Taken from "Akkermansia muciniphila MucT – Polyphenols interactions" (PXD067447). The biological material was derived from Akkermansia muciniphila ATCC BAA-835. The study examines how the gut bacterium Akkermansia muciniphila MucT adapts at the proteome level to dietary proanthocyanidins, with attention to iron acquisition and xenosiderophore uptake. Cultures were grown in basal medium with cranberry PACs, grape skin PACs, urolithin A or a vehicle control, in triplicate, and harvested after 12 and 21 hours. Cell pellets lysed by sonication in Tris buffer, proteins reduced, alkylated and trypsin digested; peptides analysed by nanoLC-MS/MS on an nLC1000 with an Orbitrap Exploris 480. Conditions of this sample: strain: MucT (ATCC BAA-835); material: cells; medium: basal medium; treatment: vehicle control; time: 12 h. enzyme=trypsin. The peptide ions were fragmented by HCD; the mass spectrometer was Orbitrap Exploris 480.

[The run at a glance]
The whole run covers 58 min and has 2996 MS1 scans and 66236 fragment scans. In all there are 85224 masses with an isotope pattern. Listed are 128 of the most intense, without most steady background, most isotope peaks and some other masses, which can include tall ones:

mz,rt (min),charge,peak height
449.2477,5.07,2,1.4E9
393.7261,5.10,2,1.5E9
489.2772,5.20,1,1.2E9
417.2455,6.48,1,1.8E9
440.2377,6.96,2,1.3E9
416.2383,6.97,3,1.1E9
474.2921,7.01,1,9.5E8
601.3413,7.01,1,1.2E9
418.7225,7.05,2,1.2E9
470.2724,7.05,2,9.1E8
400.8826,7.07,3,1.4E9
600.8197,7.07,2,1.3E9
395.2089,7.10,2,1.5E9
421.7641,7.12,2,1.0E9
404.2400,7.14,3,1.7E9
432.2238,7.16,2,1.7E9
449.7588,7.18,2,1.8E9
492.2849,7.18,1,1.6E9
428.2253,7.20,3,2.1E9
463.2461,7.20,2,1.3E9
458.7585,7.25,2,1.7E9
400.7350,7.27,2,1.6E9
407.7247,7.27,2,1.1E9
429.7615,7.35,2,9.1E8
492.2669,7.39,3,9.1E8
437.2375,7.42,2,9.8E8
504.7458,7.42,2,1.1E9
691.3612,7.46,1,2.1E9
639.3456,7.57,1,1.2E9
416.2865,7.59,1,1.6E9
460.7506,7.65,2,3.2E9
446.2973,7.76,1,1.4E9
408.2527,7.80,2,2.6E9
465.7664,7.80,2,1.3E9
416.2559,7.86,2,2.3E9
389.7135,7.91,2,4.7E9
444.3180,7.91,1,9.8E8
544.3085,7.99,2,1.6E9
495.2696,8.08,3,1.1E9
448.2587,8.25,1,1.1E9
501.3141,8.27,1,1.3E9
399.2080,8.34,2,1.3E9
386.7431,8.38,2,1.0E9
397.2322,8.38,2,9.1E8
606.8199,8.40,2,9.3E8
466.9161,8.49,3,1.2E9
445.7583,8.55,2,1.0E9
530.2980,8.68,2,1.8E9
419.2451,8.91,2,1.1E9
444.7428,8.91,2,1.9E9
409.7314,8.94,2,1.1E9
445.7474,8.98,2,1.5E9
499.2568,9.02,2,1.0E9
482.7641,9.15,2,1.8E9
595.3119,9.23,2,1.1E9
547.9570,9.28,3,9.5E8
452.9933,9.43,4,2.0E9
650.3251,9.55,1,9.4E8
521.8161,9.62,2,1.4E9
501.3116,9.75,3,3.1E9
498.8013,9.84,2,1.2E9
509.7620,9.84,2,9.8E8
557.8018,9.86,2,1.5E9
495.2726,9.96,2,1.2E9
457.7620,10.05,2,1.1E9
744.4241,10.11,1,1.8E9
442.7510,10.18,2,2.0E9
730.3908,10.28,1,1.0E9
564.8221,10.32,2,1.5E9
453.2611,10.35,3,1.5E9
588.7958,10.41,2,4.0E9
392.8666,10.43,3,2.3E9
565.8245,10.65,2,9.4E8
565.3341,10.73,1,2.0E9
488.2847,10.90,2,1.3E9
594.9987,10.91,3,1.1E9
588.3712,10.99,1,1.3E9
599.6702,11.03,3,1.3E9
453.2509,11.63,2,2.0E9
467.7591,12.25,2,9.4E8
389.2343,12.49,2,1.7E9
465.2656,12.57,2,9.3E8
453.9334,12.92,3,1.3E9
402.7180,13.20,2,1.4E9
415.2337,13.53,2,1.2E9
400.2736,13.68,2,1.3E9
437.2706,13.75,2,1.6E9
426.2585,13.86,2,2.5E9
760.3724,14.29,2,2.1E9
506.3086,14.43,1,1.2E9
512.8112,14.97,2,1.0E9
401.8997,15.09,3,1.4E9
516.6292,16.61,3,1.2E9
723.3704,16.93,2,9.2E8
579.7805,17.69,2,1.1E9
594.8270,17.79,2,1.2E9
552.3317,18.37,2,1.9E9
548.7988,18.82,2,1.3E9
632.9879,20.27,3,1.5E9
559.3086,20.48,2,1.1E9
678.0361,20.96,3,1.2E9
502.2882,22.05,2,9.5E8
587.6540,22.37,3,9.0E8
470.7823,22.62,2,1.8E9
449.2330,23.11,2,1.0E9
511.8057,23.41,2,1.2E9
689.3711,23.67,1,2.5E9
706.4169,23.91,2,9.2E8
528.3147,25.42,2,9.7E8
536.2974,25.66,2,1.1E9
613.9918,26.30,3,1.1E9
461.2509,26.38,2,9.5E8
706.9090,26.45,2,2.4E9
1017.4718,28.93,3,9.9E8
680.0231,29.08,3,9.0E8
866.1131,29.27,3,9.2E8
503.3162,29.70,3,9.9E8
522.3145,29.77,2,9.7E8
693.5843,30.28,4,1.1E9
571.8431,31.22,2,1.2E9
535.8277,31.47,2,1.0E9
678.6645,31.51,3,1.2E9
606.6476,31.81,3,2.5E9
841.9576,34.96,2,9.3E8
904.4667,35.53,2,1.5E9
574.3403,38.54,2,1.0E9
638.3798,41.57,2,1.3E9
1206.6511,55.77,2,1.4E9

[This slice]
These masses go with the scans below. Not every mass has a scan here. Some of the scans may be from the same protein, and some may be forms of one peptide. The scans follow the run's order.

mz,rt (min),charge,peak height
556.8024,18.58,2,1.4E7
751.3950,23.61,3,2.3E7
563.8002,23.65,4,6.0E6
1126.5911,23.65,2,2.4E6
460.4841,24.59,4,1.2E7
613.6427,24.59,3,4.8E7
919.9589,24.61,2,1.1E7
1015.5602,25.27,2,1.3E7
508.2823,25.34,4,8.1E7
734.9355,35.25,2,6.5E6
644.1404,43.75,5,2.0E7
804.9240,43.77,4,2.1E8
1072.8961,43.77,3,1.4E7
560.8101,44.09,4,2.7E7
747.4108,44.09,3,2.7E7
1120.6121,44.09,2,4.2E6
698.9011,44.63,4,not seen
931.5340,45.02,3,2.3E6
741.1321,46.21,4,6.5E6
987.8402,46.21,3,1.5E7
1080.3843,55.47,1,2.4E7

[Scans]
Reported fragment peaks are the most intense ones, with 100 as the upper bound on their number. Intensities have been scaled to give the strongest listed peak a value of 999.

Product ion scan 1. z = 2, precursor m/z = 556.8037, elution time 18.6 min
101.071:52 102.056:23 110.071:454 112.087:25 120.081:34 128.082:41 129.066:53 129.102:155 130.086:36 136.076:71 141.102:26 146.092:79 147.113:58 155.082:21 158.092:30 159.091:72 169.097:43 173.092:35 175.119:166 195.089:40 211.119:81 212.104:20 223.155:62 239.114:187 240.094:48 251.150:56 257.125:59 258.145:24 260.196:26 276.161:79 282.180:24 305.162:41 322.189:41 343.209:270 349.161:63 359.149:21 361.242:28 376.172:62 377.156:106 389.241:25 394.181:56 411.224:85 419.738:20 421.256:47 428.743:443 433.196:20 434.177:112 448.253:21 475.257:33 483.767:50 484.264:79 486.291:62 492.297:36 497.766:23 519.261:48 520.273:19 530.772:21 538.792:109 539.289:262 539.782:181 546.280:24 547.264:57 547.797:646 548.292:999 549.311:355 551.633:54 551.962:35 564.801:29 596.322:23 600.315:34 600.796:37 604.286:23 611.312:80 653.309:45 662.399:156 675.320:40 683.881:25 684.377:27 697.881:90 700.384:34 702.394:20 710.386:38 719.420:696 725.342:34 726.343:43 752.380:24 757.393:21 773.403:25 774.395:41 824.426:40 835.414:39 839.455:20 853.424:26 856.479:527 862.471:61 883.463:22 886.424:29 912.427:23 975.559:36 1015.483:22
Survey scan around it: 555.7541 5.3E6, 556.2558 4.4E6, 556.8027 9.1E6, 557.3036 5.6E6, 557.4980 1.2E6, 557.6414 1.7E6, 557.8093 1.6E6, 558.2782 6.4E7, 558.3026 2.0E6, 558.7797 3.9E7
Matches:
- QQHGLGAVFR (high, 99%)
Assigned peaks: a1 (101.071) | immonium H (110.071) | immonium R-NH3 (112.087) | immonium F (120.081) | int(GA) (129.066) | y1-NH3 (158.092) | y1 (175.119) | int(HG) (195.089) | b2-H2O (239.114) | b2 (257.125) | y2-NH3 (305.162) | y2 (322.189) | b3-H2O (376.172) | b3-NH3 (377.156) | b3 (394.181) | y3 (421.256) | y8(2+) (428.743) | b4-H2O (433.196) | b4-NH3 (434.177) | y4 (492.297) | b5-H2O (546.280) | b5-NH3 (547.264) | p-H2O(2+) (547.797) | p-NH3(2+) (548.292) | y5 (549.311) | b6-NH3 (604.286) | y6 (662.399) | b7-NH3 (675.320) | y7-NH3 (702.394) | y7 (719.420) | b8-H2O (773.403) | b8-NH3 (774.395) | y8-NH3 (839.455) | y8 (856.479)

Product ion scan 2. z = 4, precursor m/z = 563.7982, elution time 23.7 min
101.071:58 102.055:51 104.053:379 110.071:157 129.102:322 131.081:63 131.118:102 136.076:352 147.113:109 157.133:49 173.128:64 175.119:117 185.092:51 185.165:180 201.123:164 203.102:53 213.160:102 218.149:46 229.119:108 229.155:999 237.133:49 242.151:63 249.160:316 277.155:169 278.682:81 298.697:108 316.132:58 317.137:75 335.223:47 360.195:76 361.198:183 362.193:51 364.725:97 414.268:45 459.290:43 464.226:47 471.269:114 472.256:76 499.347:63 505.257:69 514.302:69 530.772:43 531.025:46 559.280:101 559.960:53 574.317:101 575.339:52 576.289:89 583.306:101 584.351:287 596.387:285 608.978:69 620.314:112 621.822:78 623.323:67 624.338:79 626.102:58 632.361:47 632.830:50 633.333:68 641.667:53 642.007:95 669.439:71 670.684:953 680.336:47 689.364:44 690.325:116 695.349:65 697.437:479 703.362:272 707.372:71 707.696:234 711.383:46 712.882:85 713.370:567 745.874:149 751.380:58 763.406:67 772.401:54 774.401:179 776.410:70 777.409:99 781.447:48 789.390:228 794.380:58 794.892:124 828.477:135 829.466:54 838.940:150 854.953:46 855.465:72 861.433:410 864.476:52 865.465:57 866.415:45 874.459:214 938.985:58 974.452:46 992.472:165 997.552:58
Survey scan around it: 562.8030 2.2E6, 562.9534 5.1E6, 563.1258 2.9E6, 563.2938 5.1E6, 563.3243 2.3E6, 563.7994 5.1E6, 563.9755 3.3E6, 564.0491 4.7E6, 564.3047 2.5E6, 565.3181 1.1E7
Matches:
- YLVEAGGSDLHLSEGQPPKVR (high, 99%)
Assigned peaks: immonium Q (101.071) | immonium E (102.055) | immonium H (110.071) | immonium Y (136.076) | y1 (175.119) | y6(3+) (242.151) | a2 (249.160) | b2 (277.155) | y5(2+) (298.697) | b4 (505.257) | y17(3+) (583.306) | y5 (596.387) | y11(2+) (624.338) | b6 (633.333) | y16(2+) (838.940) | y17-H2O(2+) (865.465) | y17(2+) (874.459) | y18(2+) (938.985) | y9 (997.552)

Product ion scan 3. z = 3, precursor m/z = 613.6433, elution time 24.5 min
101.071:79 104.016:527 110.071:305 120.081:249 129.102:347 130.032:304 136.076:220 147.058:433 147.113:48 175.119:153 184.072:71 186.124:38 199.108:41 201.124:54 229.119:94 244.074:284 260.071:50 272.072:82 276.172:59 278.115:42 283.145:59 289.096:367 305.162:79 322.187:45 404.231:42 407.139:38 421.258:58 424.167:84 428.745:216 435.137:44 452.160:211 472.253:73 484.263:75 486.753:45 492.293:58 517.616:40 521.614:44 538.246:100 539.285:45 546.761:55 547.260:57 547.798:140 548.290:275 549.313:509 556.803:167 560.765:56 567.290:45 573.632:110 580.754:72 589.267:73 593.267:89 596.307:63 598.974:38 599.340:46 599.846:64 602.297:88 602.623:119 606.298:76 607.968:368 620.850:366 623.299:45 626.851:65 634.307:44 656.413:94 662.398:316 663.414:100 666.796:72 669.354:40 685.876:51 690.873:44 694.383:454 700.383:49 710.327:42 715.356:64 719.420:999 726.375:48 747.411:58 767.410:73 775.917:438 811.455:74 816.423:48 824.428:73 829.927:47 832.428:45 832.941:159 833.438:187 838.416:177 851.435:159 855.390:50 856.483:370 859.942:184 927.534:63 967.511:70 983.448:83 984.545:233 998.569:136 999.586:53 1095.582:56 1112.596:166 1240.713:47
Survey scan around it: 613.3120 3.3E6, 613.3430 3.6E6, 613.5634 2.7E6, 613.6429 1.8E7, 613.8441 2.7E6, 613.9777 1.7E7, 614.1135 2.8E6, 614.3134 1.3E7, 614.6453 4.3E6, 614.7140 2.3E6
Against scan 1, the neutral mass is about 726.32 Da heavier. The peaks in common include scan 1's y2, y3, y4, y5, y6, y7, y8 and y8(2+). Moved by the same mass: that scan's b2 to 983.448 (b7 here).
Matches:
- C(pam)NYFKQQHGLGAVFR (fairly high, 90%)
Assigned peaks: immonium Q (101.071) | immonium H (110.071) | immonium F (120.081) | immonium Y (136.076) | a1 (147.058) | y1 (175.119) | b2-NH3 (272.072) | int(FK) (276.172) | int(NY) (278.115) | b2 (289.096) | y2-NH3 (305.162) | y2 (322.187) | y3-NH3 (404.231) | y3 (421.258) | a3 (424.167) | y8(2+) (428.745) | b3-NH3 (435.137) | b3 (452.160) | y9-NH3(2+) (484.263) | y4 (492.293) | y13(3+) (517.616) | y10-NH3(2+) (548.290) | y5 (549.313) | y10(2+) (556.803) | int(YFKQ) (567.290) | b9-NH3(2+) (580.754) | b9(2+) (589.267) | p-NH3(3+) (607.968) | y11(2+) (620.850) | y6 (662.398) | y12-NH3(2+) (685.876) | y12(2+) (694.383) | y7 (719.420) | y13-NH3(2+) (767.410) | y13(2+) (775.917) | y14-NH3(2+) (824.428) | y14(2+) (832.941) | y14(2+) iso1 (833.438) | b6 (855.390) | y8 (856.483) | y9-NH3 (967.511) | b7 (983.448) | y9 (984.545) | y10-NH3 (1095.582) | y10 (1112.596) | y11 (1240.713)

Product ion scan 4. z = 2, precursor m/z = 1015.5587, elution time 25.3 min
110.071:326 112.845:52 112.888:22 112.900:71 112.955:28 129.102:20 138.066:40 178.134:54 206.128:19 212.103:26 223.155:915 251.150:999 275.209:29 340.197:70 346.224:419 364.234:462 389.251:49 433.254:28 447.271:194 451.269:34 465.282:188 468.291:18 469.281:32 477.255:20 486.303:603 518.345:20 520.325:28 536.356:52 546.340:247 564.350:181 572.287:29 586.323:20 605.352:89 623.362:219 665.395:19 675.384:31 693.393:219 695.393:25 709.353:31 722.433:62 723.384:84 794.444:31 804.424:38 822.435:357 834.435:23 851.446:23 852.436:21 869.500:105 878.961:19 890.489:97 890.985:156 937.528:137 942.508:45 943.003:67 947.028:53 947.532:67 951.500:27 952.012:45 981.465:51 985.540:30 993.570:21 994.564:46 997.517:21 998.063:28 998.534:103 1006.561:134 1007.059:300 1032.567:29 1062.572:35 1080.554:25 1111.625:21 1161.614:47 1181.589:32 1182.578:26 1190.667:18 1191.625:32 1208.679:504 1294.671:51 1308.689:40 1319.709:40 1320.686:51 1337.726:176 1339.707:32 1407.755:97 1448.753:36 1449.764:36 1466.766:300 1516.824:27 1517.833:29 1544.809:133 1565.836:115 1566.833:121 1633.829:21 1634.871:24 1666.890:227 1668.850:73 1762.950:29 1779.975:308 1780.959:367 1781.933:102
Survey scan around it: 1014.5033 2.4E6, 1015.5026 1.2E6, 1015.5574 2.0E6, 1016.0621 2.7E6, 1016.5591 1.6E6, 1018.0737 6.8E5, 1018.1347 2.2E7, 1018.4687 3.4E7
Matches:
- HIITVEEPIEFVHPNKK (high, 99%)
Assigned peaks: immonium H (110.071) | y1-H2O (129.102) | int(PN) (212.103) | a2 (223.155) | b2 (251.150) | y2 (275.209) | int(PNK) (340.197) | b3-H2O (346.224) | b3 (364.234) | y3 (389.251) | b4-H2O (447.271) | b4 (465.282) | y4-H2O (468.291) | y4-NH3 (469.281) | int(HPNK) (477.255) | y4 (486.303) | a5 (536.356) | b5-H2O (546.340) | b5 (564.350) | int(PIEFV) (586.323) | y5 (623.362) | a6 (665.395) | b6-H2O (675.384) | b6 (693.393) | y6 (722.433) | int(PIEFVH) (723.384) | a7 (794.444) | b7-H2O (804.424) | b7 (822.435) | y7 (869.500) | y15(2+) (890.489) | y15(2+) iso1 (890.985) | b16(2+) (942.508) | b16(2+) iso1 (943.003) | y16(2+) (947.028) | y16(2+) iso1 (947.532) | y8 (998.534) | p-H2O(2+) (1006.561) | p-H2O(2+) iso1 (1007.059) | b9 (1032.567) | y9 (1111.625) | b10 (1161.614) | y10-H2O (1190.667) | y10 (1208.679) | b11 (1308.689) | y11-H2O (1319.709) | y11-NH3 (1320.686) | y11 (1337.726) | b12 (1407.755) | y12-H2O (1448.753) | y12-H2O iso1 (1449.764) | y12 (1466.766) | a13 (1516.824) | a13 iso1 (1517.833) | b13 (1544.809) | y13 (1565.836) | y13 iso1 (1566.833) | y14 (1666.890) | y15-NH3 (1762.950) | y15 (1779.975)

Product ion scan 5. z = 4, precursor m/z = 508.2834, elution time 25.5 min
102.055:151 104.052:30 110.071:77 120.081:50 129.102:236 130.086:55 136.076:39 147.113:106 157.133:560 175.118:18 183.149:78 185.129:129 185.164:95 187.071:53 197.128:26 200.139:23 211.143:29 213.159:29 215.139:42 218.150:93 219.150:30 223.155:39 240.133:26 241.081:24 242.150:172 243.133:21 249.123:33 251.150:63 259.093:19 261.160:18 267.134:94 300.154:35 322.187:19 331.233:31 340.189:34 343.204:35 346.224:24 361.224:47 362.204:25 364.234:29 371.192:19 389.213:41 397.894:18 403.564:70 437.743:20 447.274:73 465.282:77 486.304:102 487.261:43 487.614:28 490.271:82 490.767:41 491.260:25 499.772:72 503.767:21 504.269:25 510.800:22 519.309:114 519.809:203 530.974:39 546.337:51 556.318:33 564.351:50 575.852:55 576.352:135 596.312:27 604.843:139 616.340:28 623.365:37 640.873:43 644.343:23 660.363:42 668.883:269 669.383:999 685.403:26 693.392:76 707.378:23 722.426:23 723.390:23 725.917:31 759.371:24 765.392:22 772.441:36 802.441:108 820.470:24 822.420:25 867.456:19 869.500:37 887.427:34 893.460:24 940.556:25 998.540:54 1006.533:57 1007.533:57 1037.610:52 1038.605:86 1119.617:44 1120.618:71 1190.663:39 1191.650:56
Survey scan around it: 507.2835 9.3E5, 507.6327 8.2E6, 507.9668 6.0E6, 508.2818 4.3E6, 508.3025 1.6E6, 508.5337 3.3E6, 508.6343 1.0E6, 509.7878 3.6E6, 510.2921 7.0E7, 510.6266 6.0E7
The same neutral mass as scan 4, in a different charge state and at about the same time. Recurring here: scan 4's b4, b5, b6, y4, y5, y6, y7 and y8.
Matches:
- HIITVEEPIEFVHPNKK (high, 99%)
Assigned peaks: immonium E (102.055) | immonium H (110.071) | immonium F (120.081) | y1-H2O (129.102) | y1-NH3 (130.086) | y1 (147.113) | a2 (223.155) | b2 (251.150) | int(EPI) (340.189) | b3-H2O (346.224) | b3 (364.234) | y10(3+) (403.564) | b4-H2O (447.274) | b4 (465.282) | y4 (486.304) | y8-H2O(2+) (490.767) | y8-NH3(2+) (491.260) | y8(2+) (499.772) | b5-H2O (546.337) | y9(2+) (556.318) | b5 (564.351) | y10(2+) (604.843) | y5 (623.365) | y11-H2O(2+) (660.363) | b6 (693.392) | y6 (722.426) | y7 (869.500) | y8 (998.540) | y10-H2O (1190.663) | y10-NH3 (1191.650)
Apparently also in the isolation window: AIGELPPRDQLLAK [z=3] - b2 (185.129) | y2 (218.150) | b3 (242.150) | y3 (331.233) | b4 (371.192) | y8 (940.556) | y9 (1037.610)

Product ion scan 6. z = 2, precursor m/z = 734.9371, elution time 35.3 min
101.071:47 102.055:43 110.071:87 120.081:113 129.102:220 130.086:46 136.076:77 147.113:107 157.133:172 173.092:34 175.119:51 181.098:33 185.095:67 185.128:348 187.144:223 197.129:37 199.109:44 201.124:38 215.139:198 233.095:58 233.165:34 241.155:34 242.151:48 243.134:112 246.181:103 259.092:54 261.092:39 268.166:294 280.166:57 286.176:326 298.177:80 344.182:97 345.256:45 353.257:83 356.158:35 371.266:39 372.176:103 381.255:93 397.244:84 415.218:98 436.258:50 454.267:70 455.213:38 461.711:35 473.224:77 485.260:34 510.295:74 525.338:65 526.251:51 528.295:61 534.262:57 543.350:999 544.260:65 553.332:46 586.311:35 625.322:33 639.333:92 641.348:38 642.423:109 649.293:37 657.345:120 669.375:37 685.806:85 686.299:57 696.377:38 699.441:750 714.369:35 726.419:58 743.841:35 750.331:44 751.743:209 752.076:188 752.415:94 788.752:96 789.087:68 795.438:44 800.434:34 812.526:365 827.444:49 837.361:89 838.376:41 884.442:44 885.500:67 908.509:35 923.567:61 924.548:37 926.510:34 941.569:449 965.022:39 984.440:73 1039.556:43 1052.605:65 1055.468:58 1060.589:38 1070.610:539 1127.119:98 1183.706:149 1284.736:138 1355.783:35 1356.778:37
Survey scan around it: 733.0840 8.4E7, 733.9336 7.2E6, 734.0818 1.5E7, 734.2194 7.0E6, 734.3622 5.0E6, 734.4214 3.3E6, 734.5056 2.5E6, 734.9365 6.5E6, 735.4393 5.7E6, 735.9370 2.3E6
Matches:
- IATLEELGVPTVVK (high, 99%)
Assigned peaks: immonium E (102.055) | y1-H2O (129.102) | y1-NH3 (130.086) | y1 (147.113) | a2 (157.133) | int(AT) (173.092) | int(PT-H2O) (181.098) | b2 (185.128) | int(TL-CO) (187.144) | int(VP) (197.129) | int(PT) (199.109) | int(TV) (201.124) | int(TL) (215.139) | int(LE) (243.134) | y2 (246.181) | int(EE) (259.092) | b3-H2O (268.166) | int(VPT-H2O) (280.166) | b3 (286.176) | int(VPT) (298.177) | int(TLE) (344.182) | int(LEE) (372.176) | b4-H2O (381.255) | int(VPTV) (397.244) | int(ATLE) (415.218) | int(TLEE) (473.224) | int(LEEL) (485.260) | b5-H2O (510.295) | y5-H2O (525.338) | b5 (528.295) | y5 (543.350) | b6-H2O (639.333) | y6 (642.423) | b6 (657.345) | y7 (699.441) | p-NH3(2+) (726.419) | b7-H2O (752.415) | y8 (812.526) | b8 (827.444) | b9-H2O (908.509) | y9-H2O (923.567) | y9-NH3 (924.548) | b9 (926.510) | y9 (941.569) | y10-H2O (1052.605) | y10 (1070.610) | y11 (1183.706) | y12 (1284.736) | y13 (1355.783) | y13 iso1 (1356.778)

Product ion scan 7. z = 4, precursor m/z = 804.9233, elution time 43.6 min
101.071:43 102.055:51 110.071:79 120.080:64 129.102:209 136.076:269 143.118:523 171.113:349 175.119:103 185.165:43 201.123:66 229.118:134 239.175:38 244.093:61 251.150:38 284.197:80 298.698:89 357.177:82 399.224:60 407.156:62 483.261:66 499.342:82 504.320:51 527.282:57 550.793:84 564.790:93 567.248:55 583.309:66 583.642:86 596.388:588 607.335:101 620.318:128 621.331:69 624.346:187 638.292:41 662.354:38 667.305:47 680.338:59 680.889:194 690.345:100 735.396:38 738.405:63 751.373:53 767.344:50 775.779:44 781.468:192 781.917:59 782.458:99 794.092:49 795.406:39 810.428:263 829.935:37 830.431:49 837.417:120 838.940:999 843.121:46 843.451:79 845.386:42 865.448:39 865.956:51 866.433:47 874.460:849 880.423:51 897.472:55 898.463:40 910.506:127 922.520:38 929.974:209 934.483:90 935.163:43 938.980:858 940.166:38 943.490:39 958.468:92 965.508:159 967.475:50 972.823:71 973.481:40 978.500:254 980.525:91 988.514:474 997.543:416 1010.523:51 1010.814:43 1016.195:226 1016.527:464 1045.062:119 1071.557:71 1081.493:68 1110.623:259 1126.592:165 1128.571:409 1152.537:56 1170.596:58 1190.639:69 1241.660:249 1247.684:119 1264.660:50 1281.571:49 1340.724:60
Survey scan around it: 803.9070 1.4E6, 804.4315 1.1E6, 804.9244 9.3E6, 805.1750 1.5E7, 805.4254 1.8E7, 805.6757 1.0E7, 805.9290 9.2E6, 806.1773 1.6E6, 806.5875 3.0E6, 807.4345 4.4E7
Against scan 2, the neutral mass is about 964.50 Da heavier. Shared peaks include that scan's y5, y5(2+), y9, y11(2+), y16(2+), y17(2+), y17(3+) and y18(2+). Shifted by that mass: scan 2's b2 to 1241.660 (b10 here).
Matches:
- AVIDQYFKYLVEAGGSDLHLSEGQPPKVR (high, 99%)
Assigned peaks: immonium Q (101.071) | immonium E (102.055) | immonium H (110.071) | immonium F (120.080) | immonium Y (136.076) | a2 (143.118) | b2 (171.113) | y1 (175.119) | int(LS) (201.123) | int(ID) (229.118) | int(DQ) (244.093) | int(LH) (251.150) | b3 (284.197) | y5(2+) (298.698) | int(IDQ) (357.177) | b4 (399.224) | int(DQY) (407.156) | b8(2+) (483.261) | int(KYLV) (504.320) | b5 (527.282) | b9(2+) (564.790) | y17(3+) (583.309) | y17(3+) iso1 (583.642) | y5 (596.388) | b10(2+) (621.331) | y11(2+) (624.346) | b11-NH3(2+) (662.354) | y12(2+) (680.889) | b6 (690.345) | y13(2+) (738.405) | y7 (781.468) | y14(2+) (781.917) | y22(3+) (794.092) | y15(2+) (810.428) | y16-H2O(2+) (829.935) | y16-NH3(2+) (830.431) | b7 (837.417) | y16(2+) (838.940) | y23(3+) (843.121) | y23(3+) iso1 (843.451) | y17-H2O(2+) (865.448) | y17-H2O(2+) iso1 (865.956) | y17(2+) (874.460) | y24(3+) (897.472) | y8 (910.506) | y18-H2O(2+) (929.974) | y18(2+) (938.980) | y25(3+) (940.166) | b8 (965.508) | y26(3+) (978.500) | y9-NH3 (980.525) | y19(2+) (988.514) | y9 (997.543) | y27(3+) (1016.195) | y27(3+) iso1 (1016.527) | y20(2+) (1045.062) | y10 (1110.623) | y21(2+) (1126.592) | b9 (1128.571) | y22(2+) (1190.639) | b10 (1241.660) | y11 (1247.684) | b11 (1340.724)

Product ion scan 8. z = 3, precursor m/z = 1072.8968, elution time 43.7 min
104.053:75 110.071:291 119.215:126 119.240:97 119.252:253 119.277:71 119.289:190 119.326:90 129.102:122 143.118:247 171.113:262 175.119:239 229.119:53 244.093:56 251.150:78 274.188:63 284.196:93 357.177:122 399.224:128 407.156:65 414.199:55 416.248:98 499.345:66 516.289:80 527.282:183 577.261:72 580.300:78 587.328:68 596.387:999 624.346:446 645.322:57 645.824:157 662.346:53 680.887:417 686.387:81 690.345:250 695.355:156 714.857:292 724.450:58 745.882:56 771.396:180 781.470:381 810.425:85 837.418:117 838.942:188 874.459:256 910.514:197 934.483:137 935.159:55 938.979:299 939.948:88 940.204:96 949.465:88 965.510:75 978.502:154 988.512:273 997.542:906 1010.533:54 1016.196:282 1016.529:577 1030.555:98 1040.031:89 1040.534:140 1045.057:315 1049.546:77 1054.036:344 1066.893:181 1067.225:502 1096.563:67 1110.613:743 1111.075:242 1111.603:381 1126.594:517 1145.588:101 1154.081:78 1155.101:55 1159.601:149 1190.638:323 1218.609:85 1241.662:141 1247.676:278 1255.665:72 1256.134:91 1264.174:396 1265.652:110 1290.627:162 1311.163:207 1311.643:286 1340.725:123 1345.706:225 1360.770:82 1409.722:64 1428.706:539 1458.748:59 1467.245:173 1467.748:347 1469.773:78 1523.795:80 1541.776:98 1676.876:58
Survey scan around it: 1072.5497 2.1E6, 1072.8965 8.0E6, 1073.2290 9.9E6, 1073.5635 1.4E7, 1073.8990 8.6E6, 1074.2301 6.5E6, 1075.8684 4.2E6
The same neutral mass as scan 7, in a different charge state and at about the same time. Shared peaks include scan 7's y17(2+), y18(2+), y19(2+), y20(2+), y21(2+), y22(2+), y26(3+) and y27(3+).
Matches:
- AVIDQYFKYLVEAGGSDLHLSEGQPPKVR (high, 99%)
Assigned peaks: immonium H (110.071) | a2 (143.118) | b2 (171.113) | y1 (175.119) | int(ID) (229.119) | int(DQ) (244.093) | int(LH) (251.150) | y2 (274.188) | b3 (284.196) | int(IDQ) (357.177) | b4 (399.224) | int(DQY) (407.156) | b5 (527.282) | y5 (596.387) | y11(2+) (624.346) | b11-NH3(2+) (662.346) | y12(2+) (680.887) | b6 (690.345) | y6 (724.450) | y7 (781.470) | y15(2+) (810.425) | b7 (837.418) | y16(2+) (838.942) | y17(2+) (874.459) | y8 (910.514) | y18(2+) (938.979) | b8 (965.510) | y26(3+) (978.502) | y19(2+) (988.512) | y9 (997.542) | y27(3+) (1016.196) | y27(3+) iso1 (1016.529) | y20(2+) (1045.057) | b19(2+) (1054.036) | p-H2O(3+) (1066.893) | p-NH3(3+) (1067.225) | y10 (1110.613) | y21(2+) (1126.594) | b21-NH3(2+) (1145.588) | b21(2+) (1154.081) | y22(2+) (1190.638) | b22(2+) (1218.609) | b10 (1241.662) | y11 (1247.676) | y23-NH3(2+) (1255.665) | y23(2+) (1264.174) | b24(2+) (1311.163) | b11 (1340.725) | y24(2+) (1345.706) | y12 (1360.770) | y25(2+) (1409.722) | y26(2+) (1467.245) | y26(2+) iso1 (1467.748) | b12 (1469.773) | y27(2+) (1523.795) | y16 (1676.876)
Apparently also in the isolation window: VGIGSSVGEYPLMVTSVLPGEDGSTVVAGNAVR [z=3] - y5 (516.289) | y6 (587.328) | b10 (949.465) | b12 (1159.601) | y15 (1428.706)

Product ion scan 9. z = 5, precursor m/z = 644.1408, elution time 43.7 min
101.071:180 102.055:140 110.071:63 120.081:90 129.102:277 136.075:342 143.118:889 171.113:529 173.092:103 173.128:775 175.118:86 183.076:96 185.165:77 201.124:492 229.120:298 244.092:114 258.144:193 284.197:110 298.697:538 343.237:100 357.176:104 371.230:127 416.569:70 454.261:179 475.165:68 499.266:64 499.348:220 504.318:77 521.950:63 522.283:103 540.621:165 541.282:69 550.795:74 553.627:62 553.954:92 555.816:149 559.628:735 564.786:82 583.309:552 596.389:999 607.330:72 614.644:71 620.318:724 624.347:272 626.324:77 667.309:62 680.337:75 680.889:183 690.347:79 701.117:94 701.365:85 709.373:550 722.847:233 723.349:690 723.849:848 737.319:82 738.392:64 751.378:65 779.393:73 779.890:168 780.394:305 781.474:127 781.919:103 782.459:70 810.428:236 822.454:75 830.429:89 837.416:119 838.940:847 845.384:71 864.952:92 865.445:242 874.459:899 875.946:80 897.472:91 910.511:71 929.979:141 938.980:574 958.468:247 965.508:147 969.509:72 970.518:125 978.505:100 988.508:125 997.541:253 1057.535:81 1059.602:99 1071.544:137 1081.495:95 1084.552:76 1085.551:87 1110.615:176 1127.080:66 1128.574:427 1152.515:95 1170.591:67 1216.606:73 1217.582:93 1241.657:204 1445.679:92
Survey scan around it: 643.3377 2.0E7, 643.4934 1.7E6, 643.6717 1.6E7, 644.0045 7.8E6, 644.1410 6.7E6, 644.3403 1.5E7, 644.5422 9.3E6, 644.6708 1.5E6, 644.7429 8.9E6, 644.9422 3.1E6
The same neutral mass as scan 8, in a different charge state and at about the same time. Shared peaks include scan 8's y11(2+), y12(2+), y15(2+), y16(2+), y17(2+), y18(2+), y19(2+) and y26(3+).
Matches:
- AVIDQYFKYLVEAGGSDLHLSEGQPPKVR (high, 99%)
Assigned peaks: immonium Q (101.071) | immonium E (102.055) | immonium H (110.071) | immonium F (120.081) | immonium Y (136.075) | a2 (143.118) | b2 (171.113) | y1 (175.118) | int(ID) (229.120) | int(DQ) (244.092) | b3 (284.197) | y5(2+) (298.697) | int(IDQ) (357.176) | y11(3+) (416.569) | y12(3+) (454.261) | int(KYLV) (504.318) | y15(3+) (540.621) | y10(2+) (555.816) | y16(3+) (559.628) | b9(2+) (564.786) | y17(3+) (583.309) | y5 (596.389) | y11(2+) (624.347) | y18(3+) (626.324) | y12(2+) (680.889) | b6 (690.347) | y7 (781.474) | y14(2+) (781.919) | y15(2+) (810.428) | y16-NH3(2+) (830.429) | b7 (837.416) | y16(2+) (838.940) | y17-H2O(2+) (865.445) | y17(2+) (874.459) | y24(3+) (897.472) | y8 (910.511) | y18-H2O(2+) (929.979) | y18(2+) (938.980) | b8 (965.508) | y26(3+) (978.505) | y19(2+) (988.508) | y9 (997.541) | b9 (1128.574) | b10 (1241.657)
Apparently also in the isolation window: TVGLLPMMDFIPNHVSR [z=3] - b2 (201.124) | b3 (258.144) | b4 (371.230) | y6 (709.373) | y7 (822.454) | b9 (958.468) | y9 (1084.552)

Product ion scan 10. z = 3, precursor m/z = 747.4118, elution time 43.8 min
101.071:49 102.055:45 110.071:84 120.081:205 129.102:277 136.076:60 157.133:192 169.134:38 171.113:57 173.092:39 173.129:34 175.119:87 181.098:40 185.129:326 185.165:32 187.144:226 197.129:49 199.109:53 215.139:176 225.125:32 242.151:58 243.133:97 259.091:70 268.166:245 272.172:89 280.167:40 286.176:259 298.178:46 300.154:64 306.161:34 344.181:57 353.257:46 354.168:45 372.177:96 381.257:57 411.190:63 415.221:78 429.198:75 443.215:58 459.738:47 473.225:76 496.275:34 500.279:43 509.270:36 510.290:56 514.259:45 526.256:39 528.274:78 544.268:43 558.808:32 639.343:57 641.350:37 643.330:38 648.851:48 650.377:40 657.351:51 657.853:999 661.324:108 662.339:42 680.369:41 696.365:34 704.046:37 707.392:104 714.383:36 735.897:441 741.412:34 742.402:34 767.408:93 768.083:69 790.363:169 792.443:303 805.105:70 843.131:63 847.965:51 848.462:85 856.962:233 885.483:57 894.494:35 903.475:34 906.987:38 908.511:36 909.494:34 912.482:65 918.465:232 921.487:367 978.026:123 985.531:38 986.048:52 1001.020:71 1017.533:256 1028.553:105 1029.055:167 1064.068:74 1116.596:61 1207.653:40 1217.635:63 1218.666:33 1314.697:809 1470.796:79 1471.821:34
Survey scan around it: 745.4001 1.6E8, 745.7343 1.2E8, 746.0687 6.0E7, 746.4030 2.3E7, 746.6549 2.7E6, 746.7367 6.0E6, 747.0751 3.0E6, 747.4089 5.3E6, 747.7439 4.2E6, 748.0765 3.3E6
Relative to scan 6, the neutral mass is about 771.35 Da heavier. The peaks in common include that scan's b2, b3 and b6. Moved by the same mass: that scan's y1 to 918.465 (y7 here), y2 to 1017.533 (y8 here), y5 to 1314.697 (y11 here), y7 to 1470.796 (y13 here).
Matches:
- IATLEELGVPTVVKEFAHMR (high, 99%)
Assigned peaks: immonium E (102.055) | immonium H (110.071) | immonium F (120.081) | a2 (157.133) | int(VP-CO) (169.134) | int(LG) (171.113) | int(AT) (173.092) | y1 (175.119) | int(PT-H2O) (181.098) | b2 (185.129) | int(TL-CO) (187.144) | int(VP) (197.129) | int(PT) (199.109) | int(TL) (215.139) | int(LE-H2O) (225.125) | int(LE) (243.133) | int(EE) (259.091) | b3-H2O (268.166) | int(VPT-H2O) (280.167) | b3 (286.176) | int(VPT) (298.178) | int(ELG) (300.154) | y2 (306.161) | int(TLE) (344.181) | int(LEE-H2O) (354.168) | int(LEE) (372.177) | b4-H2O (381.257) | int(ATLE) (415.221) | int(EELG) (429.198) | y3 (443.215) | y7(2+) (459.738) | int(TLEE) (473.225) | y8(2+) (509.270) | b5-H2O (510.290) | y4 (514.259) | y9(2+) (558.808) | b6-H2O (639.343) | y11-H2O(2+) (648.851) | b6 (657.351) | y11(2+) (657.853) | y5 (661.324) | y12(2+) (707.392) | y13(2+) (735.897) | p-H2O(3+) (741.412) | y6 (790.363) | y14(2+) (792.443) | y15-H2O(2+) (847.965) | y15-NH3(2+) (848.462) | y15(2+) (856.962) | b9-H2O (908.511) | y16-H2O(2+) (912.482) | y7 (918.465) | y16(2+) (921.487) | y17(2+) (978.026) | y8 (1017.533) | y18(2+) (1028.553) | y18(2+) iso1 (1029.055) | y19(2+) (1064.068) | y9 (1116.596) | y10 (1217.635) | y11 (1314.697) | y13 (1470.796)

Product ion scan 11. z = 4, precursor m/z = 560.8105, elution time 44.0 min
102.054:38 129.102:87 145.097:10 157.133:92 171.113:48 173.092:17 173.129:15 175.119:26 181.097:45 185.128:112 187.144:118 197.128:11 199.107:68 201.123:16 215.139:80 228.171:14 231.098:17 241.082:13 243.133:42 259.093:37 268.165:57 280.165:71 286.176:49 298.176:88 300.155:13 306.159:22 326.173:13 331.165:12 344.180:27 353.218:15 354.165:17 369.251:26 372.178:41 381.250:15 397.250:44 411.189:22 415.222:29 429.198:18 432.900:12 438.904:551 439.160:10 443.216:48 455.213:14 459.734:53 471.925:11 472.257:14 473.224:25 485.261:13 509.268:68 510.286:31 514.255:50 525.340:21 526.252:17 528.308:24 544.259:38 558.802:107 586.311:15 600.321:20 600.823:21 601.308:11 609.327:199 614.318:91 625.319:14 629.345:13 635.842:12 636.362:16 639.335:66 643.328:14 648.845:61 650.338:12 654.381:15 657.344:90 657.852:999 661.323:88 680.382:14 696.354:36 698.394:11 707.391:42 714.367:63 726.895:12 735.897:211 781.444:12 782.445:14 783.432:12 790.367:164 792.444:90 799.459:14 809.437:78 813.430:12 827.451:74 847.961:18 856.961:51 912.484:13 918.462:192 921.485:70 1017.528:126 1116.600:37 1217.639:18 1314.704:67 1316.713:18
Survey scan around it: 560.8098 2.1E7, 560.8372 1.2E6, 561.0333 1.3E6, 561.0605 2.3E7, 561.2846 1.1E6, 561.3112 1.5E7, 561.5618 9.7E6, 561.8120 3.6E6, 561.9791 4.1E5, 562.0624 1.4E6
Same neutral mass as scan 10, in a different charge state and at about the same time. Shared peaks include that scan's y10, y11, y11(2+), y12(2+), y13(2+), y14(2+), y15(2+) and y16(2+).
Matches:
- IATLEELGVPTVVKEFAHMR (high, 99%)
Assigned peaks: immonium E (102.054) | int(AT-CO) (145.097) | a2 (157.133) | int(LG) (171.113) | int(AT) (173.092) | int(TV-CO) (173.129) | y1 (175.119) | int(PT-H2O) (181.097) | b2 (185.128) | int(TL-CO) (187.144) | int(VP) (197.128) | int(PT) (199.107) | int(TV) (201.123) | int(TL) (215.139) | int(VK) (228.171) | int(EE-CO) (231.098) | int(EE-H2O) (241.082) | int(LE) (243.133) | int(EE) (259.093) | b3-H2O (268.165) | int(VPT-H2O) (280.165) | b3 (286.176) | int(VPT) (298.176) | int(ELG) (300.155) | y2 (306.159) | int(TLE-H2O) (326.173) | y5(2+) (331.165) | int(TLE) (344.180) | int(LEE-H2O) (354.165) | int(LEE) (372.178) | b4-H2O (381.250) | int(EELG) (429.198) | y11(3+) (438.904) | y3 (443.216) | y7(2+) (459.734) | y12(3+) (471.925) | y12(3+) iso1 (472.257) | int(TLEE) (473.224) | int(LEEL) (485.261) | y8(2+) (509.268) | y4 (514.255) | int(PTVVK) (525.340) | b5 (528.308) | y9(2+) (558.802) | y10-H2O(2+) (600.321) | y10-H2O(2+) iso1 (600.823) | y10(2+) (609.327) | a6 (629.345) | b6-H2O (639.335) | y11-H2O(2+) (648.845) | int(PTVVKE) (654.381) | b6 (657.344) | y11(2+) (657.852) | y5 (661.323) | y12(2+) (707.391) | y13-H2O(2+) (726.895) | y13(2+) (735.897) | b15-H2O(2+) (781.444) | y14-H2O(2+) (783.432) | y6 (790.367) | y14(2+) (792.444) | a8 (799.459) | b8-H2O (809.437) | b8 (827.451) | y15-H2O(2+) (847.961) | y15(2+) (856.961) | y16-H2O(2+) (912.484) | y7 (918.462) | y16(2+) (921.485) | y8 (1017.528) | y9 (1116.600) | y10 (1217.639) | y11 (1314.704)

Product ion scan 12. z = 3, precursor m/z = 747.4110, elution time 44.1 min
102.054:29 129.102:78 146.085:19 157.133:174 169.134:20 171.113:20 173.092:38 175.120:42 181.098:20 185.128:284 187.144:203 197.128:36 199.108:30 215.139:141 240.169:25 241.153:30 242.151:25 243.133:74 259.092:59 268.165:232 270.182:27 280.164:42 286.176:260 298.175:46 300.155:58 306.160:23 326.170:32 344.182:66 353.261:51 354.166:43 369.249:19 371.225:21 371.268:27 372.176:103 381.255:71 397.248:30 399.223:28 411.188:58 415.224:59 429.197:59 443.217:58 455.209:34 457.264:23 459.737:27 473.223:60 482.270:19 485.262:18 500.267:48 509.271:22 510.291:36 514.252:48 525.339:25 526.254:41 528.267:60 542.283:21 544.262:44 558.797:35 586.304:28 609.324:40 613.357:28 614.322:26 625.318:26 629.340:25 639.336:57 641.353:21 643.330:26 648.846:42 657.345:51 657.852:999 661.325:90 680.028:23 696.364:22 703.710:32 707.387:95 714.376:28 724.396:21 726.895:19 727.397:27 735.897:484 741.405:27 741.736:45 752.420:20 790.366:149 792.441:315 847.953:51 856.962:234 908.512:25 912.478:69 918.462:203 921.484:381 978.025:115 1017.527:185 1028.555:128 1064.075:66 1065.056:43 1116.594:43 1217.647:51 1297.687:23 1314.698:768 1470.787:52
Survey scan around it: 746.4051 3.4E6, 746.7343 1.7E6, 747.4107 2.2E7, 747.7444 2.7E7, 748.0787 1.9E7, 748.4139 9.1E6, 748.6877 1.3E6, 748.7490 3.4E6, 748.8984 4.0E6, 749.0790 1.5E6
Same neutral mass as scan 11, in a different charge state and at about the same time. Recurring here: that scan's y10(2+), y11, y11(2+), y12(2+), y13(2+), y14(2+), y15(2+) and y16(2+).
Matches:
- IATLEELGVPTVVKEFAHMR (high, 99%)
Assigned peaks: immonium E (102.054) | a2 (157.133) | int(VP-CO) (169.134) | int(LG) (171.113) | int(AT) (173.092) | y1 (175.120) | int(PT-H2O) (181.098) | b2 (185.128) | int(TL-CO) (187.144) | int(VP) (197.128) | int(PT) (199.108) | int(TL) (215.139) | int(LE) (243.133) | int(EE) (259.092) | b3-H2O (268.165) | int(LGV) (270.182) | int(VPT-H2O) (280.164) | b3 (286.176) | int(VPT) (298.175) | int(ELG) (300.155) | y2 (306.160) | int(TLE-H2O) (326.170) | int(TLE) (344.182) | int(LEE-H2O) (354.166) | int(LEE) (372.176) | int(VPTV) (397.248) | int(ELGV) (399.223) | int(EELG) (429.197) | y3 (443.217) | y7(2+) (459.737) | int(TLEE) (473.223) | int(LEEL) (485.262) | y8-H2O(2+) (500.267) | y8(2+) (509.271) | b5-H2O (510.291) | y4 (514.252) | int(PTVVK) (525.339) | y9(2+) (558.797) | y10(2+) (609.324) | b6-H2O (639.336) | y11-H2O(2+) (648.846) | b6 (657.345) | y11(2+) (657.852) | y5 (661.325) | y12(2+) (707.387) | y13-H2O(2+) (726.895) | y13-H2O(2+) iso1 (727.397) | y13(2+) (735.897) | p-H2O(3+) (741.405) | p-NH3(3+) (741.736) | b7-H2O (752.420) | y6 (790.366) | y14(2+) (792.441) | y15-H2O(2+) (847.953) | y15(2+) (856.962) | b9-H2O (908.512) | y16-H2O(2+) (912.478) | y7 (918.462) | y16(2+) (921.484) | y17(2+) (978.025) | y8 (1017.527) | y18(2+) (1028.555) | y19(2+) (1064.075) | y9 (1116.594) | y10 (1217.647) | y11 (1314.698) | y13 (1470.787)

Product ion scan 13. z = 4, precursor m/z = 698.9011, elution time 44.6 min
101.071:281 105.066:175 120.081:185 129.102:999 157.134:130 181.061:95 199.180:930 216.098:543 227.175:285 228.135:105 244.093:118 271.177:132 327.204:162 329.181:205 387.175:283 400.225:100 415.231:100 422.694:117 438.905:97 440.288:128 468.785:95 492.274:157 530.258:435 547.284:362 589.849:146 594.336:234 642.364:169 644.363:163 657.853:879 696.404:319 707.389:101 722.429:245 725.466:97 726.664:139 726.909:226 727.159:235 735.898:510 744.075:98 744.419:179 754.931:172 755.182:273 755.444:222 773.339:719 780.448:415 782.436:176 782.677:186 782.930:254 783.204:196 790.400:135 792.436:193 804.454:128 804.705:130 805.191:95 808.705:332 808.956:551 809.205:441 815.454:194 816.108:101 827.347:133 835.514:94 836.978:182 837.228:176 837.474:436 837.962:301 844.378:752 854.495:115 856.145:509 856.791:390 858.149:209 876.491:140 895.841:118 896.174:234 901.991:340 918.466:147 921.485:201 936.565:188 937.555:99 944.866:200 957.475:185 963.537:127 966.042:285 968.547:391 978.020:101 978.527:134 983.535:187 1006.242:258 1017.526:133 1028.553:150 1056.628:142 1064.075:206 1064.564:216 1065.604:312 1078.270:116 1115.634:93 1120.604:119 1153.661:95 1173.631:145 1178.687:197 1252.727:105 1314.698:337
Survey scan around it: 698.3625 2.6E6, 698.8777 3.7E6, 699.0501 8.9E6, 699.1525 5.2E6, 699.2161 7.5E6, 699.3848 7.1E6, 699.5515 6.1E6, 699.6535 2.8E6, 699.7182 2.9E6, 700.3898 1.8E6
Compared with scan 10, the neutral mass is about 552.36 Da heavier. Recurring here: that scan's y11(2+), y12(2+), y13(2+), y14(2+), y16(2+), y17(2+), y18(2+) and y19(2+).
Matches:
- LIPTKIATLEELGVPTVVKEFAHMR (high, 99%)
Assigned peaks: immonium F (120.081) | a2 (199.180) | b2 (227.175) | int(PTK) (327.204) | y6-NH3(2+) (387.175) | y11(3+) (438.905) | int(IPTK) (440.288) | y11(2+) (657.853) | y12(2+) (707.389) | y13(2+) (735.898) | y6-NH3 (773.339) | y14(2+) (792.436) | y23(3+) (856.145) | y7 (918.466) | y16(2+) (921.485) | y17(2+) (978.020) | y17(2+) iso1 (978.527) | y8 (1017.526) | y18(2+) (1028.553) | y19(2+) (1064.075) | y20(2+) (1120.604) | y11 (1314.698)

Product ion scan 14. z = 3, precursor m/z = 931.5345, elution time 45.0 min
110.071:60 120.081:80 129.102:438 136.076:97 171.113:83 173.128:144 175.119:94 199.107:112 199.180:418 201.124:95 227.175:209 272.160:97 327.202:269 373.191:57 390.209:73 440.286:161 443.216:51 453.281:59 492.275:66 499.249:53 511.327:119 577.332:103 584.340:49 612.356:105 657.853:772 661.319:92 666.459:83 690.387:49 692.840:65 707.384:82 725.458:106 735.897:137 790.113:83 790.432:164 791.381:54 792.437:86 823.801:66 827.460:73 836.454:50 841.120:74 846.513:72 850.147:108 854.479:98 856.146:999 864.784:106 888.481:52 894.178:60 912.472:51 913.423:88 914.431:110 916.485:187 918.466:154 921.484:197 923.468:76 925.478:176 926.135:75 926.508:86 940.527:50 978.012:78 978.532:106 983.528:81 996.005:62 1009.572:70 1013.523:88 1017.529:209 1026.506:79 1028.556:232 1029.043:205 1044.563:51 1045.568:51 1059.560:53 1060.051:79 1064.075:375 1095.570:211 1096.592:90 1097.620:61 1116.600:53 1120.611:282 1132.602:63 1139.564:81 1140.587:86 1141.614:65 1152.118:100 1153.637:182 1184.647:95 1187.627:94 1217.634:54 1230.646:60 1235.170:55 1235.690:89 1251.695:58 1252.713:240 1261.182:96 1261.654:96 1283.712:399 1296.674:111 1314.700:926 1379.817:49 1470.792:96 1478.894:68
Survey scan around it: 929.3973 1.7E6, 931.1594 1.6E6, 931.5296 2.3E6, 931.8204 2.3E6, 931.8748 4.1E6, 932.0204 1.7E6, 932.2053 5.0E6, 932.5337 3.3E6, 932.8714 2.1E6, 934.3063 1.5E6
Same neutral mass as scan 13, at another charge and at about the same time. Shared peaks include that scan's y13(2+), y14(2+), y16(2+), y17(2+), y18(2+), y19(2+), y20(2+) and y23(3+).
Matches:
- LIPTKIATLEELGVPTVVKEFAHMR (high, 99%)
Assigned peaks: immonium H (110.071) | immonium F (120.081) | int(LG) (171.113) | int(TV-CO) (173.128) | y1 (175.119) | int(PT) (199.107) | a2 (199.180) | int(TV) (201.124) | b2 (227.175) | int(PTK) (327.202) | int(IPTK) (440.286) | y3 (443.216) | int(PTKIA) (511.327) | y11(2+) (657.853) | y5 (661.319) | b6 (666.459) | y12(2+) (707.384) | y13(2+) (735.897) | y14(2+) (792.437) | y23(3+) (856.146) | y16-H2O(2+) (912.472) | y7 (918.466) | y16(2+) (921.484) | y17(2+) (978.012) | y8 (1017.529) | y18(2+) (1028.556) | y19(2+) (1064.075) | y9 (1116.600) | y20(2+) (1120.611) | y21(2+) (1184.647) | y10 (1217.634) | y22(2+) (1235.170) | b23-NH3(2+) (1235.690) | y23(2+) (1283.712) | y11-H2O (1296.674) | y11 (1314.700) | b13 (1379.817) | y13 (1470.792) | b14 (1478.894)
Apparently also in the isolation window: ALGAEGIIEYPLNKLVY [z=2] - b6 (499.249) | y7 (846.513) | y8 (1009.572) | y10 (1251.695)

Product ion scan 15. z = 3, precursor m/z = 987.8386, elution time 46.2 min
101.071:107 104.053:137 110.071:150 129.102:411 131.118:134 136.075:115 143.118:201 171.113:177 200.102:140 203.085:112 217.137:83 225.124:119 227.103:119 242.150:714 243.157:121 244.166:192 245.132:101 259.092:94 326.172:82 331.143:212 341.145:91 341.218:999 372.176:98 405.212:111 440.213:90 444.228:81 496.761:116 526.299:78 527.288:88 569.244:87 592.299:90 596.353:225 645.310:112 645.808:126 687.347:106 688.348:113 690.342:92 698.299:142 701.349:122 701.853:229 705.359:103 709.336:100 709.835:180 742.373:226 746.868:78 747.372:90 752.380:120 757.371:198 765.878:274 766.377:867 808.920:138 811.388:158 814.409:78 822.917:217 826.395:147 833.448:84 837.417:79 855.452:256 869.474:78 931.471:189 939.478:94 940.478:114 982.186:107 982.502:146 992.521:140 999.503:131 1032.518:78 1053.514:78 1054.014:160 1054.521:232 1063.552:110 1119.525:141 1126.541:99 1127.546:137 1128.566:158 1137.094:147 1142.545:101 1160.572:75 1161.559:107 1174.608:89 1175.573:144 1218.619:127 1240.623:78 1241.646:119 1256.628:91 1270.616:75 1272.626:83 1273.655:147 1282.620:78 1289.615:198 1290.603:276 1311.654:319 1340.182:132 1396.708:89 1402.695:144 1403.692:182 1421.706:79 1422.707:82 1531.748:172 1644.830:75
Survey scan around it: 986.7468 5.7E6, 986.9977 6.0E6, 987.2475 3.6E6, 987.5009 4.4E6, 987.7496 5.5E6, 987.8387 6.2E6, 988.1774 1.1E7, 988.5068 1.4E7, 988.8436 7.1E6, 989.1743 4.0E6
Compared with scan 7, the neutral mass is about 255.17 Da lighter. Shared peaks include that scan's b2, b5, b6, b7, b9 and b10. Shifted by that mass: scan 7's y5 to 341.218 (y3 here), y7 to 526.299 (y5 here), y9 to 742.373 (y7 here), y10 to 855.452 (y8 here), y11 to 992.521 (y9 here).
Matches:
- AVIDQYFKYLVEAGGSDLHLSEGQPPK (high, 99%)
Assigned peaks: immonium Q (101.071) | immonium H (110.071) | y1-H2O (129.102) | immonium Y (136.075) | a2 (143.118) | b2 (171.113) | y2 (244.166) | y3 (341.218) | y9(2+) (496.761) | y5 (526.299) | b5 (527.288) | y12-NH3(2+) (645.808) | b6 (690.342) | y7 (742.373) | y15(2+) (746.868) | y15(2+) iso1 (747.372) | y16(2+) (811.388) | b7 (837.417) | y8 (855.452) | y9 (992.521) | b19(2+) (1054.014) | y20-NH3(2+) (1054.521) | b9 (1128.566) | b22(2+) (1218.619) | b10 (1241.646) | y23-NH3(2+) (1273.655) | y14-H2O (1403.692) | y14 (1421.706) | y14 iso1 (1422.707)

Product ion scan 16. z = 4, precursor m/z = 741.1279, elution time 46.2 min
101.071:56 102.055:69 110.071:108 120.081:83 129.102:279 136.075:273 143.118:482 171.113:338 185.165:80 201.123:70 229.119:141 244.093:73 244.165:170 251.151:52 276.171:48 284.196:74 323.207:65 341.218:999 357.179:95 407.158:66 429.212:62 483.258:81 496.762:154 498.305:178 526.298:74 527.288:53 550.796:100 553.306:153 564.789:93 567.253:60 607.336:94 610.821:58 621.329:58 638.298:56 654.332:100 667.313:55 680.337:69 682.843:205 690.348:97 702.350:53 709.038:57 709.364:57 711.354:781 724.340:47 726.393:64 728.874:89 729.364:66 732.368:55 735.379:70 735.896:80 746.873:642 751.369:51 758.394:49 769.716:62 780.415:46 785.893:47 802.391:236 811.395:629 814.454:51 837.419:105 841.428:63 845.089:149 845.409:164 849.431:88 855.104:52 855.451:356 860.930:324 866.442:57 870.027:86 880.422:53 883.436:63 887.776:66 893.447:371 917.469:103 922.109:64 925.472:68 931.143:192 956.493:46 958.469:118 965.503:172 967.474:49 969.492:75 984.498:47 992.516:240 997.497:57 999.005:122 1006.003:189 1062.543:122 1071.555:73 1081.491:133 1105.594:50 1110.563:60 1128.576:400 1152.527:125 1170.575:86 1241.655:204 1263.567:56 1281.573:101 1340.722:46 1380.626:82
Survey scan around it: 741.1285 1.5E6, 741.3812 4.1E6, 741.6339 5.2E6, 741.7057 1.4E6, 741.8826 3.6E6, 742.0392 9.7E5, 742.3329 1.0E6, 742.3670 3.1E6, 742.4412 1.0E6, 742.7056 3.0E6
Same neutral mass as scan 15, at another charge and at about the same time. The peaks in common include scan 15's y2, y3, y5, y8, y9, y9(2+), y15(2+) and y16(2+).
Matches:
- AVIDQYFKYLVEAGGSDLHLSEGQPPK (high, 99%)
Assigned peaks: immonium Q (101.071) | immonium E (102.055) | immonium H (110.071) | immonium F (120.081) | y1-H2O (129.102) | immonium Y (136.075) | a2 (143.118) | b2 (171.113) | int(LS) (201.123) | int(ID) (229.119) | int(DQ) (244.093) | y2 (244.165) | int(LH) (251.151) | int(FK) (276.171) | b3 (284.196) | y3-H2O (323.207) | y3 (341.218) | int(IDQ) (357.179) | int(DQY) (407.158) | b8(2+) (483.258) | y9(2+) (496.762) | y5 (526.298) | b5 (527.288) | y10(2+) (553.306) | b9(2+) (564.789) | y11(2+) (610.821) | b10(2+) (621.329) | y12(2+) (654.332) | y13(2+) (682.843) | b6 (690.348) | y14-H2O(2+) (702.350) | y20(3+) (709.038) | y14(2+) (711.354) | b12-H2O(2+) (726.393) | b12(2+) (735.379) | y15(2+) (746.873) | b21(3+) (769.716) | y16-H2O(2+) (802.391) | y16(2+) (811.395) | b7 (837.419) | y23(3+) (855.104) | y8 (855.451) | y17(2+) (860.930) | y24(3+) (893.447) | y18(2+) (917.469) | y25(3+) (931.143) | b8 (965.503) | y9 (992.516) | y19(2+) (999.005) | y10 (1105.594) | b20(2+) (1110.563) | b9 (1128.576) | b10 (1241.655) | b11 (1340.722)

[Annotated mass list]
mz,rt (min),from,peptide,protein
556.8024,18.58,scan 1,QQHGLGAVFR,Twitching motility protein (B2ULW6)
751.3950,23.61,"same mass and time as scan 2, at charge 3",YLVEAGGSDLHLSEGQPPKVR,Twitching motility protein (B2ULW6)
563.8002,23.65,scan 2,YLVEAGGSDLHLSEGQPPKVR,Twitching motility protein (B2ULW6)
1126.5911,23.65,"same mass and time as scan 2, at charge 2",YLVEAGGSDLHLSEGQPPKVR,Twitching motility protein (B2ULW6)
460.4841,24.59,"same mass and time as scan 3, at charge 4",C(pam)NYFKQQHGLGAVFR,Twitching motility protein (B2ULW6)
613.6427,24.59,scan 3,C(pam)NYFKQQHGLGAVFR,Twitching motility protein (B2ULW6)
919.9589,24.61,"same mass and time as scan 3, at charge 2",C(pam)NYFKQQHGLGAVFR,Twitching motility protein (B2ULW6)
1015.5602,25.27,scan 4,HIITVEEPIEFVHPNKK,Twitching motility protein (B2ULW6)
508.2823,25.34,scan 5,HIITVEEPIEFVHPNKK,Twitching motility protein (B2ULW6)
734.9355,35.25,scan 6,IATLEELGVPTVVK,Twitching motility protein (B2ULW6)
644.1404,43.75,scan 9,AVIDQYFKYLVEAGGSDLHLSEGQPPKVR,Twitching motility protein (B2ULW6)
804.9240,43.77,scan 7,AVIDQYFKYLVEAGGSDLHLSEGQPPKVR,Twitching motility protein (B2ULW6)
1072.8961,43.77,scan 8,AVIDQYFKYLVEAGGSDLHLSEGQPPKVR,Twitching motility protein (B2ULW6)
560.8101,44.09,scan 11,IATLEELGVPTVVKEFAHMR,Twitching motility protein (B2ULW6)
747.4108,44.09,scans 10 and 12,IATLEELGVPTVVKEFAHMR,Twitching motility protein (B2ULW6)
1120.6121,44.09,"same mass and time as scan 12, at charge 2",IATLEELGVPTVVKEFAHMR,Twitching motility protein (B2ULW6)
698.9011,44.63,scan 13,LIPTKIATLEELGVPTVVKEFAHMR,Twitching motility protein (B2ULW6)
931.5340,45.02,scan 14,LIPTKIATLEELGVPTVVKEFAHMR,Twitching motility protein (B2ULW6)
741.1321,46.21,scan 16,AVIDQYFKYLVEAGGSDLHLSEGQPPK,Twitching motility protein (B2ULW6)
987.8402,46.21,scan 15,AVIDQYFKYLVEAGGSDLHLSEGQPPK,Twitching motility protein (B2ULW6)
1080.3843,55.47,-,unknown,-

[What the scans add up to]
- Scans 1, 2, 3, 4, 5, 6, 7, 8, 9, 10, 11, 12, 13, 14, 15 and 16: 9 peptides of Twitching motility protein (Amuc_0166, B2ULW6). These scans cover residues 2-30, 84-123 and 155-171 of its 364 residues.